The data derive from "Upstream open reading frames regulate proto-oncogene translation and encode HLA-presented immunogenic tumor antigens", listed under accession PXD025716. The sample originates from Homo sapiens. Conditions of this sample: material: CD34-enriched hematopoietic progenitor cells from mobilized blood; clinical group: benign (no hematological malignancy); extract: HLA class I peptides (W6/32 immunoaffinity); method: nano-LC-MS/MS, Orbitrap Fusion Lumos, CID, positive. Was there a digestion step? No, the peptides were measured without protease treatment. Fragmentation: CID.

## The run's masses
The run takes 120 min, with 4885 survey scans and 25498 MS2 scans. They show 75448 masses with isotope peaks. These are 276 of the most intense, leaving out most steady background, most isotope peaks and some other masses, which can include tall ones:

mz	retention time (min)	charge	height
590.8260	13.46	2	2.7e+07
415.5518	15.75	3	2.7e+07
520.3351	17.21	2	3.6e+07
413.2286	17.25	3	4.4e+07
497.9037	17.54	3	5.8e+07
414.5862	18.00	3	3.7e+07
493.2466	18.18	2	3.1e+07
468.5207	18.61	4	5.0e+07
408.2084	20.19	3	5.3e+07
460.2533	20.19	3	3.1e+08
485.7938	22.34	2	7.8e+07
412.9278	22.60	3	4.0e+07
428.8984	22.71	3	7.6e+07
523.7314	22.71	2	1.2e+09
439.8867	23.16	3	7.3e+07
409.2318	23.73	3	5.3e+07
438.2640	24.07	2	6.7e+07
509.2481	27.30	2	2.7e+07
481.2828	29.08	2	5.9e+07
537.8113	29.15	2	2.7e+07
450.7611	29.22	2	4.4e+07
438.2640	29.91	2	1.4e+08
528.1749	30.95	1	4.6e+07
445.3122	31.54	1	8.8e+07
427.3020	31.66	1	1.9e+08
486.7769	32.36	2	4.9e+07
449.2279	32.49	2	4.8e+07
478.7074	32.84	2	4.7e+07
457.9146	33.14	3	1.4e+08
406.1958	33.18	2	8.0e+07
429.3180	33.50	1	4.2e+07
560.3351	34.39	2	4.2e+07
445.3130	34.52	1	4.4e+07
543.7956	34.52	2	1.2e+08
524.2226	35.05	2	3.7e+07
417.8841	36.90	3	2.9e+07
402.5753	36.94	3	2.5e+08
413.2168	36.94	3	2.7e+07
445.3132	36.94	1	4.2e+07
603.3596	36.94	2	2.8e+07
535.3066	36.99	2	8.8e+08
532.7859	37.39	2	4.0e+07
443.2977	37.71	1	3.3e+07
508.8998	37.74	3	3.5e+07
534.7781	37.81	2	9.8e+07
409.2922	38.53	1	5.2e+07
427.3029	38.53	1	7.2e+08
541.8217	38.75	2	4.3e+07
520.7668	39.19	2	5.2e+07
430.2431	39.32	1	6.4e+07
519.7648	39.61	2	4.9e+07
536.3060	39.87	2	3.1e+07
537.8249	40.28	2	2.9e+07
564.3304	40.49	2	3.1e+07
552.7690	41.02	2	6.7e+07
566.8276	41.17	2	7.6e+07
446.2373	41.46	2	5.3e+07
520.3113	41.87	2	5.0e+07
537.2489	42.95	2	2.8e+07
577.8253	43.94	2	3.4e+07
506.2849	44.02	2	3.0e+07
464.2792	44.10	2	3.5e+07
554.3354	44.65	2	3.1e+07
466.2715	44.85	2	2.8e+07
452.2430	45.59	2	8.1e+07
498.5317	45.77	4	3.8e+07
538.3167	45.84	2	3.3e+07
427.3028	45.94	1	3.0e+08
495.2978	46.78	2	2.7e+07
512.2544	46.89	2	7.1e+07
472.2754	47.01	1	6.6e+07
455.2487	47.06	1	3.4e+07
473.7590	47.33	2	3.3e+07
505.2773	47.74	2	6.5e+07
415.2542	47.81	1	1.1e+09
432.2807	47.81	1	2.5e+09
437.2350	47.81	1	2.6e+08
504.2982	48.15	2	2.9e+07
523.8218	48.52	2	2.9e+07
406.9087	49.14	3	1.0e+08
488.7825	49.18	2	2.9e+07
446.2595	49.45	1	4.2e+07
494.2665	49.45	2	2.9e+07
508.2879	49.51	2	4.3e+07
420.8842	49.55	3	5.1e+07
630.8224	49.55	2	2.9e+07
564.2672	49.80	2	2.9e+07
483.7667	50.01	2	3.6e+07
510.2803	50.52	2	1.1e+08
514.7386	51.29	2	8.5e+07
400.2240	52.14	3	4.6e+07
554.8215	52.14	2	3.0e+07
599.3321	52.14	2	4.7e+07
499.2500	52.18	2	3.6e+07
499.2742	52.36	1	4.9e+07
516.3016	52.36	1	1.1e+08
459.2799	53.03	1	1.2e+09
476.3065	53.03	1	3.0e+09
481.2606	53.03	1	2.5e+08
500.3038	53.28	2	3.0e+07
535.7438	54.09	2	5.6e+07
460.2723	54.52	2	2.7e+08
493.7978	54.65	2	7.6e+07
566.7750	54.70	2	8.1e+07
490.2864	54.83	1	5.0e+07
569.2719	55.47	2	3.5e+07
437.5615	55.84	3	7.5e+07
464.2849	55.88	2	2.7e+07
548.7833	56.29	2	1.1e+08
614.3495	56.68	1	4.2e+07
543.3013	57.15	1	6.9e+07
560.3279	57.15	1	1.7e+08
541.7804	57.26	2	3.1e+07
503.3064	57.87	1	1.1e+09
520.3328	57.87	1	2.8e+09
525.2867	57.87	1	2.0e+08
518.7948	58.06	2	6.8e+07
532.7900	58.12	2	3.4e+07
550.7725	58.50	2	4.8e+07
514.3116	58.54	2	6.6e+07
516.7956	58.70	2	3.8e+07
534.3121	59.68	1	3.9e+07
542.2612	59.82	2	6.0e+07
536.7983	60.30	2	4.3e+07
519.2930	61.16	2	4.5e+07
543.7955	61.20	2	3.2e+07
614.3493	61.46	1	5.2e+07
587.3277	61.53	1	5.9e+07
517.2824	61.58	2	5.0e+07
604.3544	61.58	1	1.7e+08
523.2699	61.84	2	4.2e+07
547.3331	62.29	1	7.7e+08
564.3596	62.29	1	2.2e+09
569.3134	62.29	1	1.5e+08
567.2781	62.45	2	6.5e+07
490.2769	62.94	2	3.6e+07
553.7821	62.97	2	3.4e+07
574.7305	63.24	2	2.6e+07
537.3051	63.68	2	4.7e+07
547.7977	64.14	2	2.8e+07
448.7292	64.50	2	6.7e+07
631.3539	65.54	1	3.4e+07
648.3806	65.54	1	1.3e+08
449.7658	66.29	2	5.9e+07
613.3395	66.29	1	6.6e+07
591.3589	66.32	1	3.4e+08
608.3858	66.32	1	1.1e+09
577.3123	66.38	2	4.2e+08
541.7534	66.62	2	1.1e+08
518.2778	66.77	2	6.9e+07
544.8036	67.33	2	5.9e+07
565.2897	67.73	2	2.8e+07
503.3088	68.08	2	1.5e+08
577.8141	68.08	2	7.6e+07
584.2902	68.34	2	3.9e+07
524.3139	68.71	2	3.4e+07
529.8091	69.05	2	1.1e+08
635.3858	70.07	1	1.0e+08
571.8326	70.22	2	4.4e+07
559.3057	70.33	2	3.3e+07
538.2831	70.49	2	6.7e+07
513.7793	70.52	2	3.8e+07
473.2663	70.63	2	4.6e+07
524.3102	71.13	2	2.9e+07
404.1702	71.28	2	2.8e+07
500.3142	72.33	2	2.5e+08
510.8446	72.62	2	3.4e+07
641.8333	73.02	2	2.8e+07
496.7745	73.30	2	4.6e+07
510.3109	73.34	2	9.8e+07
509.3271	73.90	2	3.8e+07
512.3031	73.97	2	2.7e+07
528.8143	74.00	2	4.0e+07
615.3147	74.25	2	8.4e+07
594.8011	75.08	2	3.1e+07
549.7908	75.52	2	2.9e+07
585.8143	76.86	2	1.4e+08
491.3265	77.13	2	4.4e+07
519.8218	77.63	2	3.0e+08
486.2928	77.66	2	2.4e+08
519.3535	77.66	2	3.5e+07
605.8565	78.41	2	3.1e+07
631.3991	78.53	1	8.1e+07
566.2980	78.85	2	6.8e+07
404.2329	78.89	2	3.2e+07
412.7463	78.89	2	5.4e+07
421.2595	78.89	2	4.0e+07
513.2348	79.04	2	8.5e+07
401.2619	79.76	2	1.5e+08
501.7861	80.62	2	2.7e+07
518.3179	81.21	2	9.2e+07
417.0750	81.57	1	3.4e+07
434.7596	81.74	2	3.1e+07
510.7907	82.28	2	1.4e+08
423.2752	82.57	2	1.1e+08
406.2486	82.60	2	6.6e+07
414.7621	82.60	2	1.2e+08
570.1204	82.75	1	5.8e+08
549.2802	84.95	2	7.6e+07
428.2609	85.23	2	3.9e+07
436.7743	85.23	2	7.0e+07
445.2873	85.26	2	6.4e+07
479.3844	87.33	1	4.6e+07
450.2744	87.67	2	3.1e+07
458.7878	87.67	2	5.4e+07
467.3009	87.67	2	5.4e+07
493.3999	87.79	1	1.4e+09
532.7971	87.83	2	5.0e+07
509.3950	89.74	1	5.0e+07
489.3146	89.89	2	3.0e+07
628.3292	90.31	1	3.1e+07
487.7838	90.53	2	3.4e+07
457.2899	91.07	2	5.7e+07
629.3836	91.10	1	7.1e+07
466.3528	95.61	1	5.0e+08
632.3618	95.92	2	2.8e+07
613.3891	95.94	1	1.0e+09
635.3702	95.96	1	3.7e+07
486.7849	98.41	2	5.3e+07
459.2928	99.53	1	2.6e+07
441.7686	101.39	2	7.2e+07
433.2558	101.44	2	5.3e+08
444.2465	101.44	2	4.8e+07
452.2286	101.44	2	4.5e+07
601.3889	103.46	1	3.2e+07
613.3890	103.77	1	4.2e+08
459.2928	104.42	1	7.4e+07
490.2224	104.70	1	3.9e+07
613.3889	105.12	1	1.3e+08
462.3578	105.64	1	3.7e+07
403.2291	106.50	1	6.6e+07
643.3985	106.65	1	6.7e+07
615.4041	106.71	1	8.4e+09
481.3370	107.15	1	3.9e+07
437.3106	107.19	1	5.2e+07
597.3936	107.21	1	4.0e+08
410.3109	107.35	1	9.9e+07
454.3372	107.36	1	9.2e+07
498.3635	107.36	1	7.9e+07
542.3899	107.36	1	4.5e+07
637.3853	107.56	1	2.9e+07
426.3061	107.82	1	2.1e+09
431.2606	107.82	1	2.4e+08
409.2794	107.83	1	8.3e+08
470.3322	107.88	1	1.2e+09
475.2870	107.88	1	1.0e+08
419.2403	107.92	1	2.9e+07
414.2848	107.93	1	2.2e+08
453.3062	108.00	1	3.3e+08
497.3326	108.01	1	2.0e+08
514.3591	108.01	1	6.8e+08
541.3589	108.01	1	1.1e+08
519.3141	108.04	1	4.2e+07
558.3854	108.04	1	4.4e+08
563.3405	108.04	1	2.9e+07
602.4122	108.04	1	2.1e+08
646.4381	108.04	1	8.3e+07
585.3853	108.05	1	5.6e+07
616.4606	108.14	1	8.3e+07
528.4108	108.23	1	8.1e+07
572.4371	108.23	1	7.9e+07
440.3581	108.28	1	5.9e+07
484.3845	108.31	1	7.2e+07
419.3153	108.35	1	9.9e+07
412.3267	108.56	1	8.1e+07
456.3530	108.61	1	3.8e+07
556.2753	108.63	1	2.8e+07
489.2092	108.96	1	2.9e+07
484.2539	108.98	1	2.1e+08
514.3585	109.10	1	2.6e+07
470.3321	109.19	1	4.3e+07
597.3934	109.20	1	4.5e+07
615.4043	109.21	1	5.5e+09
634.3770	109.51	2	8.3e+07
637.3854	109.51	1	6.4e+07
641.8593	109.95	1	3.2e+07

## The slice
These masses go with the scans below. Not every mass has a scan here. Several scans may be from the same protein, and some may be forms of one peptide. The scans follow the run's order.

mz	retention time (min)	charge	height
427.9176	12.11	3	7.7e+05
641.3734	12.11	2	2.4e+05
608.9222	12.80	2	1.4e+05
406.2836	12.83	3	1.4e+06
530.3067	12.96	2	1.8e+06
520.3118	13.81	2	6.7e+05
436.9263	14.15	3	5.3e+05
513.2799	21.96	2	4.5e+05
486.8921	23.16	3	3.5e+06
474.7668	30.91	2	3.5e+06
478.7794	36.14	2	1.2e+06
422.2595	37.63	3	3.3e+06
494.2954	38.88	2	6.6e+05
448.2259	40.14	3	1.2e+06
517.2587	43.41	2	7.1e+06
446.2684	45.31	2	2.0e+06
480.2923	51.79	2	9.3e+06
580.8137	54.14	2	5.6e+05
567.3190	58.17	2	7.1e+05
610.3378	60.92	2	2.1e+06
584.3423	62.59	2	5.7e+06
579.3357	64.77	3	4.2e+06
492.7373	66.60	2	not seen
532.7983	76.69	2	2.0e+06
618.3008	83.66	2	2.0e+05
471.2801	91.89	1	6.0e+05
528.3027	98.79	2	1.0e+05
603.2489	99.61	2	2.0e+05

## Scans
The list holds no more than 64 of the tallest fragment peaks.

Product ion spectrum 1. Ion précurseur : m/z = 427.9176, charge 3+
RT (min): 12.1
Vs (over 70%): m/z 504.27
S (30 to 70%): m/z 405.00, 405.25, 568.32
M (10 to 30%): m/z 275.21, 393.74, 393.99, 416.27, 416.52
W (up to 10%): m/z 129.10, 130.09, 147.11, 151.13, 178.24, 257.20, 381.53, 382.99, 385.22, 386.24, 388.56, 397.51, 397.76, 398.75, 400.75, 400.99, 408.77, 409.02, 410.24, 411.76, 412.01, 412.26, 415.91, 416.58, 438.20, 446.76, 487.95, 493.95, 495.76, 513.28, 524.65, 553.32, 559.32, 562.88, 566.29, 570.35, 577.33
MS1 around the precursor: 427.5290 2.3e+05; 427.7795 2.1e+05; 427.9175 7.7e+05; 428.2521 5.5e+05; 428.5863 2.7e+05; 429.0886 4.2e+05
Best candidate: RRSAVPPGADKK
Chance of being right: 0.90
Could also be: none found
Protein: Small ribosomal subunit protein eS10 (RPS10, P46783)
Identified fragments:
504.27: b10^2
568.32: b11^2
275.21: y2
129.10: y1-H2O
257.20: y2-H2O
559.32: b11-H2O^2
553.32: b5-NH3
147.11: y1
446.76: b9^2
438.20: int. PPGAD
570.35: b5
495.76: b10-NH3^2
566.29: int. PPGADK
130.09: y1-NH3

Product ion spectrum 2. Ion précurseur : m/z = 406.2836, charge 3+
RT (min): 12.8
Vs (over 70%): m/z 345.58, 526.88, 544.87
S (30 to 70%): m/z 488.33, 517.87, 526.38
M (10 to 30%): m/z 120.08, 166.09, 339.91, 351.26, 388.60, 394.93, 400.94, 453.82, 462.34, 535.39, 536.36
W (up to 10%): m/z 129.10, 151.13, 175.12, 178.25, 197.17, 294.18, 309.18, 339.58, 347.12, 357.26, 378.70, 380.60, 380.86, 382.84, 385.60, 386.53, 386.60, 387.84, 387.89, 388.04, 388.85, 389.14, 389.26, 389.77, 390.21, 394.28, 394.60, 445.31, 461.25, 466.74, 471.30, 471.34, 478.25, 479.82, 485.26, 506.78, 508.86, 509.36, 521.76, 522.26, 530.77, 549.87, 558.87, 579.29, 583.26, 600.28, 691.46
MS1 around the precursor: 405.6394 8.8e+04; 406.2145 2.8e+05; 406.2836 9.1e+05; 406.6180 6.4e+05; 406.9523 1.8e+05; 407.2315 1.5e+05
Best candidate: KIKRLRKKF
Chance of being right: 0.99
Could also be: none found
Protein: Large ribosomal subunit protein uL30 (RPL7, P18124)
Identified fragments:
544.87: y8^2
517.87: b8-NH3^2
526.38: b4
488.33: y7^2
462.34: b7^2
166.09: y1
453.82: b7-NH3^2
120.08: immonium F
536.36: y8-NH3^2
509.36: b4-NH3
479.82: y7-NH3^2
389.77: b6-NH3^2
294.18: y2
691.46: y5

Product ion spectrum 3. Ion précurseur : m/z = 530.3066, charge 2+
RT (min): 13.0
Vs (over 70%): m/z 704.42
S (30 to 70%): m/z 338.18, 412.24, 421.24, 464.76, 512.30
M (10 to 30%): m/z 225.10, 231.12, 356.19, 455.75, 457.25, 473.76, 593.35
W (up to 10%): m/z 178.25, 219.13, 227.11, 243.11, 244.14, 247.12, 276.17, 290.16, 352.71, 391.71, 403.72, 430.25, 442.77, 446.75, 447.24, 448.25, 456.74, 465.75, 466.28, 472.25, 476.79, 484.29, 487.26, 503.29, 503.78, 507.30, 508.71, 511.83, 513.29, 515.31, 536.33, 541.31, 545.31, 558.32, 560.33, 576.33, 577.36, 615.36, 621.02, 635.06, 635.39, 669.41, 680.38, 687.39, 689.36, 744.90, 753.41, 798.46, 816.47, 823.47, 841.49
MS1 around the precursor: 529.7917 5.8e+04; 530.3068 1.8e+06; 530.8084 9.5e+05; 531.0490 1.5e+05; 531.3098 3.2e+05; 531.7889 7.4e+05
Best candidate: SRFKGKHSL
Chance of being right: 0.99
Could also be: none found
Protein: CD2 antigen cytoplasmic tail-binding protein 2 (CD2BP2, O95400)
Identified fragments:
704.42: b6
412.24: b7-H2O^2
421.24: b7^2
464.76: b8^2
338.18: y3-H2O
455.75: b8-H2O^2
356.19: y3
225.10: int. HS
816.47: y7
541.31: y5
687.39: b6-NH3
244.14: b2
352.71: b6^2
227.11: b2-NH3
558.32: b5-H2O
576.33: b5
219.13: y2
798.46: y7-H2O
484.29: y4
823.47: b7-H2O
669.41: y6
466.28: y4-H2O
276.17: int. FK

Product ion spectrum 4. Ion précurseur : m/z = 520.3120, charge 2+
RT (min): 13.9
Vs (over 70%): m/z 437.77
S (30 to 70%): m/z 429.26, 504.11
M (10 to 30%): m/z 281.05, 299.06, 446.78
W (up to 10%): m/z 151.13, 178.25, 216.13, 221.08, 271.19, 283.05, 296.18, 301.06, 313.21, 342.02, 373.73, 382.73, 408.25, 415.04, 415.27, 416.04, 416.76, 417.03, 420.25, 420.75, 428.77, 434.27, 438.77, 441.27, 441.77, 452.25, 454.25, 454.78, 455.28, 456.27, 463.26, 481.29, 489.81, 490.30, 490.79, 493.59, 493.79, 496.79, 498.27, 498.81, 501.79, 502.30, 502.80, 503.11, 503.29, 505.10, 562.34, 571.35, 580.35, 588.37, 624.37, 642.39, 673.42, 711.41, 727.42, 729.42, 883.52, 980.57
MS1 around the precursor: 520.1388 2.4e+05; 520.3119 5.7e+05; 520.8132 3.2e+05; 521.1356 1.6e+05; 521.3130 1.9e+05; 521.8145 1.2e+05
Best candidate: RRFKASKF
Chance of being right: 0.99
Could also be: none found
Protein: Glycogen phosphorylase, liver form (PYGL, P06737)
Identified fragments:
437.77: b7^2
429.26: b7-NH3^2
428.77: b7-H2O^2
642.39: b5-NH3
727.42: y6
313.21: b2
729.42: b6-NH3
296.18: b2-NH3
571.35: b4-NH3
373.73: b6^2
588.37: b4
883.52: y7
580.35: y5
452.25: y4
562.34: y5-H2O
415.27: int. KASK

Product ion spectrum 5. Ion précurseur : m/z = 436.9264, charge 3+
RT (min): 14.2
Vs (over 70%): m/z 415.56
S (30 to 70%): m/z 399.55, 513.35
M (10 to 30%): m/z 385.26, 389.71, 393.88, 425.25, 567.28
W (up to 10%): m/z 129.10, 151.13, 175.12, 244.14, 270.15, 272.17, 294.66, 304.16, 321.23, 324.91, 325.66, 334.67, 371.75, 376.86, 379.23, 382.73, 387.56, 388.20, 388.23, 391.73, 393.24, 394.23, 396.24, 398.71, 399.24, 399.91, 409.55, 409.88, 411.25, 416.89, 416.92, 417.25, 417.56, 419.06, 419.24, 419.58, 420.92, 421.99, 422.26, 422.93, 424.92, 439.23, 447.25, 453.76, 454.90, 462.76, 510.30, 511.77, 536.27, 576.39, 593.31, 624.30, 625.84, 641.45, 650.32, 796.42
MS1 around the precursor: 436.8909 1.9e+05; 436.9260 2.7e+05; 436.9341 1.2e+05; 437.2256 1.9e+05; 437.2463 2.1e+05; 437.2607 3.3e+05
Best candidate: SRWHTKKLPR
Chance of being right: 0.99
Could also be: none found
Protein: Large ribosomal subunit protein uL3 (RPL3, P39023) (or a close relative)
Identified fragments:
513.35: y4
389.71: b6-H2O^2
385.26: y3
567.28: b4
371.75: y6^2
641.45: y5
398.71: b6^2
272.17: y2
650.32: b5-H2O
175.12: y1
453.76: b7-H2O^2
321.23: y5^2
510.30: b8-H2O^2
325.66: b5-H2O^2
796.42: b6
334.67: b5^2
244.14: b2
462.76: b7^2

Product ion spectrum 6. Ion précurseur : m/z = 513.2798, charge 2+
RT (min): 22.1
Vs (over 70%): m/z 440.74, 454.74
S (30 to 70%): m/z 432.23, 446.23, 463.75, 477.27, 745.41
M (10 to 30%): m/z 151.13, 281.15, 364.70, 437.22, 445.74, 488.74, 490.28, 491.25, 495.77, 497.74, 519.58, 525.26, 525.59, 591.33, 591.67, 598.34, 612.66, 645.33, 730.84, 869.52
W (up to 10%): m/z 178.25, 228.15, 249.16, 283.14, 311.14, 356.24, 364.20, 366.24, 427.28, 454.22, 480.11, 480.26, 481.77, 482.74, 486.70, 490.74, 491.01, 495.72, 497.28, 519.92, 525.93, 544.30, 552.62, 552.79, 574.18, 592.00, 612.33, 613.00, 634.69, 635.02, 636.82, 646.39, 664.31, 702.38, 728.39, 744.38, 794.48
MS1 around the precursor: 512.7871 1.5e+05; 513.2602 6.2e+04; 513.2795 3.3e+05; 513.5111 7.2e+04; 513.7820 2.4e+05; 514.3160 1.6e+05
Best candidate: ARKAGNFYV
Chance of being right: 0.99
Could also be: none found
Protein: Large ribosomal subunit protein uL30 (RPL7, P18124)
Identified fragments:
454.74: b8^2
446.23: b8-NH3^2
745.41: b7
445.74: b8-H2O^2
598.34: b6
281.15: y2
364.70: b7-NH3^2
728.39: b7-NH3
356.24: b3
228.15: b2
427.28: b4
364.20: b7-H2O^2

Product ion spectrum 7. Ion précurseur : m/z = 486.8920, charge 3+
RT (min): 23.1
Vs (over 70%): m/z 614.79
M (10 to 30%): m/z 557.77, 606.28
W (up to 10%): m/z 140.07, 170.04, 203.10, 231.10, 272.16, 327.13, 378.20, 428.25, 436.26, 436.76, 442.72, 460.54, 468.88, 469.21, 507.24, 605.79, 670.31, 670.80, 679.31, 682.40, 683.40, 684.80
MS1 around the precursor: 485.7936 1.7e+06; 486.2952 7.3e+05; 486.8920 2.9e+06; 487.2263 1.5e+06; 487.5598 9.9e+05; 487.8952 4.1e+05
Best candidate: TENTEENRRFY
Chance of being right: 0.99
Could also be: none found
Protein: Fructose-bisphosphate aldolase A (ALDOA, P04075)
Identified fragments:
614.79: y9^2
606.28: y9-NH3^2
557.77: y8^2
231.10: b2
679.31: y10^2
605.79: y9-H2O^2
203.10: a2
378.20: y5^2
670.80: y10-NH3^2
670.31: y10-H2O^2
507.24: y7^2
442.72: y6^2
327.13: b3-H2O

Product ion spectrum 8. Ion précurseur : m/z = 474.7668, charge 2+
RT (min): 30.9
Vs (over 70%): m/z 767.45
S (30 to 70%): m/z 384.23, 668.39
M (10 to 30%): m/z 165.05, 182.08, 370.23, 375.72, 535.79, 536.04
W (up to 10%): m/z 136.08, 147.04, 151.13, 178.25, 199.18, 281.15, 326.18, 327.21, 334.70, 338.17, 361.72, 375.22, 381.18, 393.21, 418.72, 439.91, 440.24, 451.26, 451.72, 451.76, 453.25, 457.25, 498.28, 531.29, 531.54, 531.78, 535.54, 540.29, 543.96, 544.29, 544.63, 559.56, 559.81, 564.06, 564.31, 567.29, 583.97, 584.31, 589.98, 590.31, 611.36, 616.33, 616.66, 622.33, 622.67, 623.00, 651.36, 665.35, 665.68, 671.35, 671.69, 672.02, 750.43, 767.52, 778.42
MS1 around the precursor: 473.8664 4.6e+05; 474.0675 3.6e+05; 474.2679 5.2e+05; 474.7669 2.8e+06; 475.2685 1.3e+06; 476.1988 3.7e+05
Best candidate: VARGNLGVY
Chance of being right: 0.99
Could also be: none found
Protein: CD2 antigen cytoplasmic tail-binding protein 2 (CD2BP2, O95400)
Identified fragments:
767.45: b8
668.39: b7
375.72: b8-NH3^2
182.08: y1
611.36: b6
651.36: b7-NH3
281.15: y2
375.22: b8-H2O^2
334.70: b7^2
498.28: b5
338.17: y3
778.42: y7
136.08: immonium Y
327.21: b3
451.26: y4
750.43: b8-NH3
326.18: b7-NH3^2

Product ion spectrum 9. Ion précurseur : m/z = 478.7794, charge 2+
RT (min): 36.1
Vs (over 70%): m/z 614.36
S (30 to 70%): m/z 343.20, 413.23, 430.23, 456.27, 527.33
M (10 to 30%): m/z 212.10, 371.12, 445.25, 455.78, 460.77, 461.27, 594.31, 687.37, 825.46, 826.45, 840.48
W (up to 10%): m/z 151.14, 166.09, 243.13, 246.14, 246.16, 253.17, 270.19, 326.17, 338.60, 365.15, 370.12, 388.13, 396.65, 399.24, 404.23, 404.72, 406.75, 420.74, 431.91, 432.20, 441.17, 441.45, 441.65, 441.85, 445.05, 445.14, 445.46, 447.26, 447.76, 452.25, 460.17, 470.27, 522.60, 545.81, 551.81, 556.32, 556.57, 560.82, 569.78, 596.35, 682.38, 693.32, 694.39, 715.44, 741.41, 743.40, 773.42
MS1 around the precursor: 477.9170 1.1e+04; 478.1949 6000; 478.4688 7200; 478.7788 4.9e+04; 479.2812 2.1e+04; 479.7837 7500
Best candidate: IRSGISPNL
Chance of being right: 0.99
Could also be: none found
Protein: Spindle assembly abnormal protein 6 homolog (SASS6, Q6UVJ0)
Identified fragments:
614.36: b6
343.20: y3
527.33: b5
430.23: y4
413.23: b8^2
826.45: y8-NH3
825.46: b8
687.37: y7
212.10: int. PN
596.35: b6-H2O
326.17: y3-NH3
270.19: b2
470.27: precursor-NH3^2
404.72: b8-NH3^2
253.17: b2-NH3
404.23: b8-H2O^2
694.39: b7-NH3
246.14: y2

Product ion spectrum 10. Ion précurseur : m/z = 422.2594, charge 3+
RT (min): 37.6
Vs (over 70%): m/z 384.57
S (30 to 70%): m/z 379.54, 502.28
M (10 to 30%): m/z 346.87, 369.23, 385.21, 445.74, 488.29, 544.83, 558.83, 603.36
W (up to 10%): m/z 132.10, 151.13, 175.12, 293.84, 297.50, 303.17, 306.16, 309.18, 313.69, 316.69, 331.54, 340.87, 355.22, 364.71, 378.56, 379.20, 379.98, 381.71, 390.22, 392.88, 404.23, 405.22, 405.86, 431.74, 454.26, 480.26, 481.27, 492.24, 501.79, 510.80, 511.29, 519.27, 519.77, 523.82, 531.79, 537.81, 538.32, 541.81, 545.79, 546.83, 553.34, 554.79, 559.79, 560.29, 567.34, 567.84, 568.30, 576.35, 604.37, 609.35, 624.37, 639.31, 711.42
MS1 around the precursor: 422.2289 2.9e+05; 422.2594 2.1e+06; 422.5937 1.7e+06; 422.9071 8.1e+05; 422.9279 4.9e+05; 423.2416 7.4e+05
Best candidate: RRFYRQLLL
Chance of being right: 0.95
Could also be: none found
Protein: Fructose-bisphosphate aldolase A (ALDOA, P04075)
Identified fragments:
502.28: b7-NH3^2
445.74: b6-NH3^2
558.83: b8-NH3^2
303.17: b4-H2O^2
390.22: b5^2
567.34: b8^2
510.80: b7^2
381.71: b5-NH3^2
132.10: y1
454.26: b6^2
501.79: b7-H2O^2

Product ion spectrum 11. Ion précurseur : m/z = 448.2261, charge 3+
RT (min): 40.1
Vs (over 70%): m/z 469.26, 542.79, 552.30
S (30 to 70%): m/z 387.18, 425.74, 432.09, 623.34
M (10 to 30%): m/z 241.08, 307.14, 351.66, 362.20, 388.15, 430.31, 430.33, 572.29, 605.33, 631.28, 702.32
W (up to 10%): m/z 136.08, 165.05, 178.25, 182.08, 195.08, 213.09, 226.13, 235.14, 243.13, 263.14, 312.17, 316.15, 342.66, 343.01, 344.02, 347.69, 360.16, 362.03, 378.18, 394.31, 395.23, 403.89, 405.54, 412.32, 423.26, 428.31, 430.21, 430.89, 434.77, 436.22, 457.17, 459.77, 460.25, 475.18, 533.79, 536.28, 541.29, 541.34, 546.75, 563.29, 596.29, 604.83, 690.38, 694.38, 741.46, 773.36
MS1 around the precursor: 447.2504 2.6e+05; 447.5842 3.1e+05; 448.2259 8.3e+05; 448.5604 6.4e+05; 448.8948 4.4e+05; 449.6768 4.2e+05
Best candidate: EEFSRAAEKLY
Chance of being right: 0.99
Could also be: none found
Protein: Signal recognition particle 9 kDa protein (SRP9, P49458)
Identified fragments:
469.26: y8^2
552.30: y4
542.79: y9^2
387.18: b7-H2O^2
425.74: y7^2
623.34: y5
605.33: y5-H2O
702.32: b6-H2O
572.29: b10-H2O^2
631.28: b5-H2O
362.20: y9^3
351.66: b6-H2O^2
388.15: b3-H2O
241.08: b2-H2O
475.18: b4-H2O
533.79: y9-H2O^2
694.38: y6
312.17: y5^2
182.08: y1
347.69: y6^2
423.26: y3
460.25: y8-H2O^2
136.08: immonium Y
773.36: b7-H2O
316.15: b5-H2O^2

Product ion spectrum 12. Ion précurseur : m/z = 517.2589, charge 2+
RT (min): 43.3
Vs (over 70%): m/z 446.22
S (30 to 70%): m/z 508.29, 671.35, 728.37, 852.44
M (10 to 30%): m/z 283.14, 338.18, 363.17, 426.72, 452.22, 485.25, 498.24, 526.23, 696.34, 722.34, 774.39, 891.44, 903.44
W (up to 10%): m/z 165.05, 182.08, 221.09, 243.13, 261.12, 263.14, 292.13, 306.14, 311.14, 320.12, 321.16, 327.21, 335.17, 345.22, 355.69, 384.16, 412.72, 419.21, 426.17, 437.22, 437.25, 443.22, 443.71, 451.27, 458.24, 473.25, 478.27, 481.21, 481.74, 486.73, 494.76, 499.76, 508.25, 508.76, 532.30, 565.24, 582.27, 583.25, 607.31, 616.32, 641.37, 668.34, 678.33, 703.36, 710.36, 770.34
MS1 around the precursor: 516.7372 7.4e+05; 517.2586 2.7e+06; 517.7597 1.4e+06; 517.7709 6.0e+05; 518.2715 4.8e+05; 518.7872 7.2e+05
Best candidate: AAYGYGIRY
Chance of being right: 0.99
Could also be: none found
Protein: Glycogen phosphorylase, liver form (PYGL, P06737) (or a close relative)
Identified fragments:
446.22: y7^2
728.37: y6
508.29: y4
852.44: b8
671.35: y5
338.18: y2
891.44: y7
526.23: b5
426.72: b8^2
696.34: b7
363.17: b4
498.24: a5
451.27: y3
182.08: y1
306.14: b3
678.33: b7-H2O
583.25: b6
335.17: a4
668.34: a7
321.16: y2-NH3
221.09: int. YG
292.13: int. AYG
508.25: precursor-H2O^2
384.16: int. YGY
481.74: y8^2
565.24: b6-H2O
327.21: int. GIR
Another precursor seems to contribute: SRMQLSAEL (2+, m/z 517.77): y4 419.21, y5 532.30, b5 616.32, b6 703.36, b7 774.39, b8 903.44

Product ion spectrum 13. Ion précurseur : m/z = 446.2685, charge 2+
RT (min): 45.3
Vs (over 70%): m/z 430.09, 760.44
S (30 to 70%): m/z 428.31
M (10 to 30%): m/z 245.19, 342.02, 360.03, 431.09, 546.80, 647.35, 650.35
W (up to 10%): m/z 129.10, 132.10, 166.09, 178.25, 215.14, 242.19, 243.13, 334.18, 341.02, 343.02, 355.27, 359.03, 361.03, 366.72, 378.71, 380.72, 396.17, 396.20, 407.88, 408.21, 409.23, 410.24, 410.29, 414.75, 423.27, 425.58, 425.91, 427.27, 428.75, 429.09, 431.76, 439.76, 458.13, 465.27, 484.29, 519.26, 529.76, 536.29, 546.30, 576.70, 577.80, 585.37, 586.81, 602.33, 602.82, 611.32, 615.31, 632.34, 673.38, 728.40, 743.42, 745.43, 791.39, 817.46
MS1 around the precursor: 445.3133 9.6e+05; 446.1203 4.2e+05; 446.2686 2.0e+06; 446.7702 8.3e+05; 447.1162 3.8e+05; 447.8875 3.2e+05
Best candidate: KIGQGYLI
Chance of being right: 0.99
Could also be: none found
Protein: Large ribosomal subunit protein uL3 (RPL3, P39023)
Identified fragments:
760.44: b7
647.35: b6
245.19: y2
650.35: y6
380.72: b7^2
427.27: b4
132.10: y1
242.19: b2
334.18: int. GYL
465.27: y4
410.24: b4-NH3
743.42: b7-NH3
484.29: b5

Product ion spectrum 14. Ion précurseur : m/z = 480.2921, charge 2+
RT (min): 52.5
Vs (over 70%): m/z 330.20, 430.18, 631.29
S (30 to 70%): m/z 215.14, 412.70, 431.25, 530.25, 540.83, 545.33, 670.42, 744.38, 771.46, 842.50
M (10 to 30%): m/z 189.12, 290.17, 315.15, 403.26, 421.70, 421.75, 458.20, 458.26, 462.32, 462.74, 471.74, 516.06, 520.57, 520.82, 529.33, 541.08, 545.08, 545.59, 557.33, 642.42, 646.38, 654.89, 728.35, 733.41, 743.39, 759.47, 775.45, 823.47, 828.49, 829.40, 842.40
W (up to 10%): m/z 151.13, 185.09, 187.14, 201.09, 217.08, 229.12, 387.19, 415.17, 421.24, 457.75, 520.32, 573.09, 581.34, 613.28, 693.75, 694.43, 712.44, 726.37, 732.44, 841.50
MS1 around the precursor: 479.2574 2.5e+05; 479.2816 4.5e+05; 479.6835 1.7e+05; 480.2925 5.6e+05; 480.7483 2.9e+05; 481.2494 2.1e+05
Best candidate: KLESVITAV
Chance of being right: 0.70
Could also be: LLKSDLTAV [0.30]
Protein: HEAT repeat-containing protein 1 (HEATR1, Q9H583), if the peptide is right
Identified fragments, taking the likeliest candidate:
771.46: b7
670.42: b6
842.50: b8
290.17: y3
557.33: b5
421.75: b8^2
189.12: y2
403.26: y4
529.33: a5
642.42: a6
458.26: b4
Another precursor seems to contribute: TLDEATPTL (2+, m/z 480.75): b2 215.14, y3 330.20, y4 431.25, b5 530.25, b6 631.29, b7 728.35

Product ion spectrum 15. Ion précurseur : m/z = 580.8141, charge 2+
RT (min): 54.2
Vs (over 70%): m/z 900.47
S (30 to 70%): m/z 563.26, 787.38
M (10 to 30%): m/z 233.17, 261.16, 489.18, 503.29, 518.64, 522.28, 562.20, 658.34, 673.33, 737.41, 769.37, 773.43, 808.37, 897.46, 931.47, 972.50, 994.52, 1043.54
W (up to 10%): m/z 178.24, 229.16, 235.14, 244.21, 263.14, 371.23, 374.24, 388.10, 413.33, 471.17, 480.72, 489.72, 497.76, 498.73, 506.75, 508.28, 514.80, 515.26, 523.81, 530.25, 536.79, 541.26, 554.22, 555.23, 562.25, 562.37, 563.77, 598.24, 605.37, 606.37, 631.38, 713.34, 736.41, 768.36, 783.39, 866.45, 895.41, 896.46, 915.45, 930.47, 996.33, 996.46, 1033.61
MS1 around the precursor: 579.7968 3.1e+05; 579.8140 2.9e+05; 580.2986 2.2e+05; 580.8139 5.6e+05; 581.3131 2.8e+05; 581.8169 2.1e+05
Best candidate: FLLEKPDEAV
Chance of being right: 0.99
Could also be: none found
Protein: Cytosolic Fe-S cluster assembly factor NUBP2 (NUBP2, Q9Y5Y2)
Identified fragments:
900.47: y8
787.38: y7
233.17: a2
261.16: b2
1043.54: b9
658.34: y6
769.37: y7-H2O
522.28: b9^2
503.29: b4
972.50: b8
530.25: y5
374.24: b3
631.38: b5
371.23: int. LEK

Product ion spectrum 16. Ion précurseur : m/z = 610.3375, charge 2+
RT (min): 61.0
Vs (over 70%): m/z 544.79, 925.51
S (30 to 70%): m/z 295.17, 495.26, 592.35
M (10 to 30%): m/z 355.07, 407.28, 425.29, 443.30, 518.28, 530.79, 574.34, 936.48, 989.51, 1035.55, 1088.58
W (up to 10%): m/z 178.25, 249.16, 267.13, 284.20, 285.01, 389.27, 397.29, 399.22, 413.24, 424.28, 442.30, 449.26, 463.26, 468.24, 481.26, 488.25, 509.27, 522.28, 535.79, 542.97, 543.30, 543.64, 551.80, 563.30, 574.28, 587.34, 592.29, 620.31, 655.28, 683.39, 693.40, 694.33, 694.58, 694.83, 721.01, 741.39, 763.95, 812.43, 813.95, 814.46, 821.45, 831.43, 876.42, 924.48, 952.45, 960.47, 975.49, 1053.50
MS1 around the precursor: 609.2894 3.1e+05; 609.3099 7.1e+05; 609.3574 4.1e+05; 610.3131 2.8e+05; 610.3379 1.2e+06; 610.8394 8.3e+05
Best candidate: ALVDQRELYL
Chance of being right: 0.99
Could also be: none found
Protein: Trafficking protein particle complex subunit 2-like protein (TRAPPC2L, Q9UL33)
Identified fragments:
925.51: b8
544.79: b9^2
295.17: y2
936.48: y7
518.28: y8^2
1035.55: y8
1088.58: b9
812.43: b7
821.45: y6
535.79: b9-H2O^2
463.26: b8^2
683.39: b6
693.40: y5
399.22: b4
509.27: b5-H2O
284.20: b3

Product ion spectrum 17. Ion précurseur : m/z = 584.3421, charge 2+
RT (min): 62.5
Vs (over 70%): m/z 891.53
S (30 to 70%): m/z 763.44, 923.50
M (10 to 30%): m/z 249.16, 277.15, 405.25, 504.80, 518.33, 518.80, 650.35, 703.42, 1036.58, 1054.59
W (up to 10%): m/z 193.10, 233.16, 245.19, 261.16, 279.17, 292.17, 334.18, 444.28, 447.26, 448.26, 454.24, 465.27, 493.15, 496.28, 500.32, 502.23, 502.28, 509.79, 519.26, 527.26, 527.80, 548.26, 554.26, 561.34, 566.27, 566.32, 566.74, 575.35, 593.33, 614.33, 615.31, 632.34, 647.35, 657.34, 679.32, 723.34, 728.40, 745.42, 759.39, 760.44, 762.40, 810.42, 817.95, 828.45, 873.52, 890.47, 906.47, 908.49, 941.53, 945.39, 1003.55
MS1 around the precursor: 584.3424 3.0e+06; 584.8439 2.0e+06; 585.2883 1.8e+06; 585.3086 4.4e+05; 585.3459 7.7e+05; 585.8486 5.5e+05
Relative to scan 13, the neutral mass is about 276.15 Da heavier. Shared peaks include scan 13's y2, y4 and y6. Shifted by that mass: that scan's b2 to 518.33 (b4 here), b4 to 703.42 (b6 here), b5 to 760.44 (b7 here), b6 to 923.50 (b8 here), b7 to 1036.58 (b9 here).
Best candidate: IYKIGQGYLI
Chance of being right: 0.99
Could also be: none found
Protein: Large ribosomal subunit protein uL3 (RPL3, P39023)
Identified fragments:
891.53: y8
763.44: y7
923.50: b8
249.16: a2
277.15: b2
518.80: b9^2
518.33: b4
1036.58: b9
703.42: b6
650.35: y6
1054.59: y9
405.25: b3
245.19: y2
509.79: b9-H2O^2
906.47: b8-NH3
760.44: b7
334.18: int. GYL
292.17: int. YK
527.80: y9^2
593.33: y5
575.35: b5
500.32: b4-H2O
465.27: y4
447.26: y4-H2O

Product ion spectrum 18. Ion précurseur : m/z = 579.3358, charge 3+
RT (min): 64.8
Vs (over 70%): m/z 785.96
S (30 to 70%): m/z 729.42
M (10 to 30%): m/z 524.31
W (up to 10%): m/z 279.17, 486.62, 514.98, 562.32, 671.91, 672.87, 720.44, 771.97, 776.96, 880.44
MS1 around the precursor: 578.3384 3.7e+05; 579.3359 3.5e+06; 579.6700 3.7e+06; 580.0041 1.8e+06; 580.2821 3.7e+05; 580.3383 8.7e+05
Best candidate: MPKKNRIAIYELLF
Chance of being right: 0.60
Could also be: other [0.40]
Protein: Small ribosomal subunit protein eS10 (RPS10, P46783), if the peptide is right
Identified fragments:
785.96: b13^2
729.42: b12^2
672.87: b11^2
279.17: y2
776.96: b13-H2O^2

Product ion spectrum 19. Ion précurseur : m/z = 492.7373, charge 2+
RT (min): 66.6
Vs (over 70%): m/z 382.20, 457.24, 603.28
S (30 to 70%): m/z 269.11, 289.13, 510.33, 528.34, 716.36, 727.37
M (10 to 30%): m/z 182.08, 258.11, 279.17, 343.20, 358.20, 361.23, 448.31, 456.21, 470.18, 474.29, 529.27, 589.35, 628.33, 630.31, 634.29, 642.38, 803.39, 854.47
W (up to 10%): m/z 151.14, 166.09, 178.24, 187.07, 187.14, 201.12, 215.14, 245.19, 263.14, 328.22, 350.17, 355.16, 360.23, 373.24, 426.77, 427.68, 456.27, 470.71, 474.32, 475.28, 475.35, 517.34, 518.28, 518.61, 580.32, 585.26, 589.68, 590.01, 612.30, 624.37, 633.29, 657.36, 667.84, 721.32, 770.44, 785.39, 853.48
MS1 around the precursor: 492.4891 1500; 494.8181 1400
Best candidate: GEAPTFLSY
Chance of being right: 0.99
Could also be: none found
Protein: T cell receptor alpha variable 1-2 (TRAV1-2, A0A0B4J238)
Identified fragments:
603.28: b6
382.20: y3
716.36: b7
727.37: y6
269.11: y2
803.39: b8
258.11: b3
529.27: y4
456.21: b5
182.08: y1
630.31: y5
187.07: b2
355.16: b4
201.12: int. LS
585.26: b6-H2O
785.39: b8-H2O

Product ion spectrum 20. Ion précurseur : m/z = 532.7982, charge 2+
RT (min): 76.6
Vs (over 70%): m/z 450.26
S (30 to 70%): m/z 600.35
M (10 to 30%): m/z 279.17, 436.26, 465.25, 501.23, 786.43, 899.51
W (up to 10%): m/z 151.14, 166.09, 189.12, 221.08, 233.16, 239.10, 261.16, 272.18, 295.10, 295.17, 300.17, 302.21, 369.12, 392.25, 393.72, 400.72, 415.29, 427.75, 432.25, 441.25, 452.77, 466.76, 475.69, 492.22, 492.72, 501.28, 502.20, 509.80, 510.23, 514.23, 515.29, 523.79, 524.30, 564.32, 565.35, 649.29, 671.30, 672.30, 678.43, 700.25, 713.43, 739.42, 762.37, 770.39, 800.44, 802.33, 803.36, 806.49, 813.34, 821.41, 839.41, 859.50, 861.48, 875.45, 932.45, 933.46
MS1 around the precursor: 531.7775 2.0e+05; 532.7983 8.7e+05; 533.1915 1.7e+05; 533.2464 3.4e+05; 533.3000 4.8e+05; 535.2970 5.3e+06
Best candidate: GRSSLVWLF
Chance of being right: 0.99
Could also be: none found
Protein: Mucolipin-1 (MCOLN1, Q9GZU1)
Identified fragments:
450.26: b8^2
600.35: b6
786.43: b7
899.51: b8
465.25: y3
279.17: y2
441.25: b8-H2O^2
166.09: y1
300.17: int. WL
393.72: b7^2
501.28: b5
564.32: y4
272.18: int. WL-CO
261.16: y2-H2O
524.30: precursor-H2O^2 iso1
523.79: precursor-H2O^2

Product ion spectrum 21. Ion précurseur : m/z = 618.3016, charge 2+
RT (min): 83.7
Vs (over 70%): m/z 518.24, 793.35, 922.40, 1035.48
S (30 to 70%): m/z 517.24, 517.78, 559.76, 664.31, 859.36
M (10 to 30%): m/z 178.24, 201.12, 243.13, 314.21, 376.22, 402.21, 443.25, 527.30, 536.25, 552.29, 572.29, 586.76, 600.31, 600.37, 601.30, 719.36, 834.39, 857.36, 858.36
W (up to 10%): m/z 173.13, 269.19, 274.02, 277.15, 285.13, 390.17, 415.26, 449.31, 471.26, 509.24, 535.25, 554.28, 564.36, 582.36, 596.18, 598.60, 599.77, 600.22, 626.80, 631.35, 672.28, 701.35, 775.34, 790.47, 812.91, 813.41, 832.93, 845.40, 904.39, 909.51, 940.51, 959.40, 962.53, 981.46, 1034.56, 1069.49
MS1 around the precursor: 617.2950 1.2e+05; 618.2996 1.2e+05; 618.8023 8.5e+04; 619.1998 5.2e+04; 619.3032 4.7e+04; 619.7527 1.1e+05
Best candidate: SLLEEFDFHV
Chance of being right: 0.99
Could also be: none found
Protein: General vesicular transport factor p115 (USO1, O60763)
Identified fragments:
922.40: y7
518.24: y8^2
1035.48: y8
793.35: y6
664.31: y5
559.76: b9^2
517.24: y4
719.36: b6
572.29: b5
402.21: y3
834.39: b7
443.25: b4
314.21: b3
243.13: int. LE
201.12: b2
981.46: b8
554.28: b5-H2O
701.35: b6-H2O
415.26: a4
173.13: a2
509.24: y8-H2O^2
285.13: int. FH
904.39: y7-H2O
775.34: y6-H2O

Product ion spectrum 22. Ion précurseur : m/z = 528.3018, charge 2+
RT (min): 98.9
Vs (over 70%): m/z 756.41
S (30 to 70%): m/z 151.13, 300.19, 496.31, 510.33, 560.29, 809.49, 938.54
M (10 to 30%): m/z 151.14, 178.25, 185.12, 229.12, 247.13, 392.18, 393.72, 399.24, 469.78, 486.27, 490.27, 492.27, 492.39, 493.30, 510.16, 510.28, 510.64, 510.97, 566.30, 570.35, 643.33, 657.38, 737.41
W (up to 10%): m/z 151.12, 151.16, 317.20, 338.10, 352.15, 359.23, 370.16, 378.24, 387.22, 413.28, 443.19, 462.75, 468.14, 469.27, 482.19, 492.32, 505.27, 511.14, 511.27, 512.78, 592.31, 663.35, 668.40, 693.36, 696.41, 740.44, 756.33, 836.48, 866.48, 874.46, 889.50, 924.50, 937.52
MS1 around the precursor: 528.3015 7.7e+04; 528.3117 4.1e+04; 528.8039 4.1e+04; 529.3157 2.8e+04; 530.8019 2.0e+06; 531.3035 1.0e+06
Best candidate: WLM[Oxidation]PVIPAL
Chance of being right: 0.80
Could also be: W[Oxidation]LMPVIPAL [0.10]; other [0.10]
Protein: Putative uncharacterized protein C8orf44 (C8orf44, Q96CB5)
Identified fragments, taking the likeliest candidate:
756.41: b6
300.19: y3
643.33: b5
413.28: y4
924.50: b8

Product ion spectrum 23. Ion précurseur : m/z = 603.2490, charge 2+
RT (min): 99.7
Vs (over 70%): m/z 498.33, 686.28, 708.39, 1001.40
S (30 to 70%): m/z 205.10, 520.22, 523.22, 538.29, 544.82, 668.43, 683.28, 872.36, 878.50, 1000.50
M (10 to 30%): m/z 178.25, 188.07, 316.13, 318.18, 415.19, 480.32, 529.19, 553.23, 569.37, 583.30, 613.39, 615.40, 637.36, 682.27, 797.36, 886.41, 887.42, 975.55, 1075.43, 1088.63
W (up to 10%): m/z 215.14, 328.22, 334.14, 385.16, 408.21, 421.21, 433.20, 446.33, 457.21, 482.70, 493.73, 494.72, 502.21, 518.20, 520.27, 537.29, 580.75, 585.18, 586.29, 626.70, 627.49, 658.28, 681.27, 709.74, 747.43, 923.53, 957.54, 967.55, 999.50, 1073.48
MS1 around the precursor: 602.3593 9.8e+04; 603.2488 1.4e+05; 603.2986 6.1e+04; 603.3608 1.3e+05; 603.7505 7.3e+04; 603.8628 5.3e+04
Best candidate: [Gln->pyro-Glu]-QEGPQYWEW
Chance of being right: 0.99
Could also be: none found
Protein: HLA class I histocompatibility antigen, alpha chain F (HLA-F, P30511)
Identified fragments:
686.28: b6
1001.40: b8
520.22: y3
683.28: y4
523.22: b5
872.36: b7
205.10: y1
316.13: y2-H2O
334.14: y2
502.21: y3-H2O
658.28: a6
Another precursor seems to contribute: TLLGLAVGSYLV (2+, m/z 603.36): b2 215.14, b3 328.22, b5 498.33, y5 538.29, b6 569.37, y6 637.36, b7 668.43, y7 708.39, y9 878.50, b10 975.55, b11 1088.63

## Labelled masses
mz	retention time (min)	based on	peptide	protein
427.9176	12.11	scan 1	RRSAVPPGADKK	RPS10
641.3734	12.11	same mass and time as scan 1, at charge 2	RRSAVPPGADKK	RPS10
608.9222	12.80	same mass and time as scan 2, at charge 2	KIKRLRKKF	RPL7
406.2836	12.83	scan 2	KIKRLRKKF	RPL7
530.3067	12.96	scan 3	SRFKGKHSL	CD2BP2
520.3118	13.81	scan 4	RRFKASKF	PYGL
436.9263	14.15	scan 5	SRWHTKKLPR	RPL3 (or a close relative)
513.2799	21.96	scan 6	ARKAGNFYV	RPL7
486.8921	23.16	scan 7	TENTEENRRFY	ALDOA
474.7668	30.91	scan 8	VARGNLGVY	CD2BP2
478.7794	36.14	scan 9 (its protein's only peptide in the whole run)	IRSGISPNL	SASS6 (rests on one peptide)
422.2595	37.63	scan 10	RRFYRQLLL	ALDOA
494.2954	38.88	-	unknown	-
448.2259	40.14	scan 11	EEFSRAAEKLY	SRP9
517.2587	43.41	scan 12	AAYGYGIRY	PYGL (or a close relative)
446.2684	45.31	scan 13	KIGQGYLI	RPL3
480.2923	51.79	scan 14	KLESVITAV (uncertain)	HEATR1, if the peptide is right
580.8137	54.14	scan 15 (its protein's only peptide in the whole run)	FLLEKPDEAV	NUBP2 (rests on one peptide)
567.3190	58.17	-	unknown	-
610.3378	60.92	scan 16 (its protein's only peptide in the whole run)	ALVDQRELYL	TRAPPC2L (rests on one peptide)
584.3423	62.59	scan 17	IYKIGQGYLI	RPL3
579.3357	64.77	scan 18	MPKKNRIAIYELLF (uncertain)	RPS10, if the peptide is right
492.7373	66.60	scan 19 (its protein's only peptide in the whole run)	GEAPTFLSY	TRAV1-2 (rests on one peptide)
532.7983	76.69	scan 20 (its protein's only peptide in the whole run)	GRSSLVWLF	MCOLN1 (rests on one peptide)
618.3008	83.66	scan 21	SLLEEFDFHV	USO1
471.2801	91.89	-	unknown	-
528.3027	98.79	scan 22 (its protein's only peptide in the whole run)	WLM[Oxidation]PVIPAL (site uncertain)	C8orf44 (rests on one peptide)
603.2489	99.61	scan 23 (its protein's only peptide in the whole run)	[Gln->pyro-Glu]-QEGPQYWEW	HLA-F (rests on one peptide)

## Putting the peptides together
- Scans 2 and 6: 2 peptides of Large ribosomal subunit protein uL30 (RPL7, P18124). These scans cover residues 29-37 and 75-83 of its 248 residues.
- Scans 3 and 8: 2 peptides of CD2 antigen cytoplasmic tail-binding protein 2 (CD2BP2, O95400). These scans cover residues 39-47 and 210-218 of its 341 residues.
- Scans 4 and 12: 2 peptides of Glycogen phosphorylase, liver form (PYGL, P06737). These scans cover residues 154-162 and 310-317 of its 847 residues. 1 of the peptides could also come from a close relative.
- Scans 5, 13 and 17: 3 peptides of Large ribosomal subunit protein uL3 (RPL3, P39023). These scans cover residues 233-242 and 284-293 of its 403 residues. 1 of the peptides could also come from a close relative.
- Scans 7 and 10: 2 peptides of Fructose-bisphosphate aldolase A (ALDOA, P04075). These scans cover residues 49-64 of its 364 residues.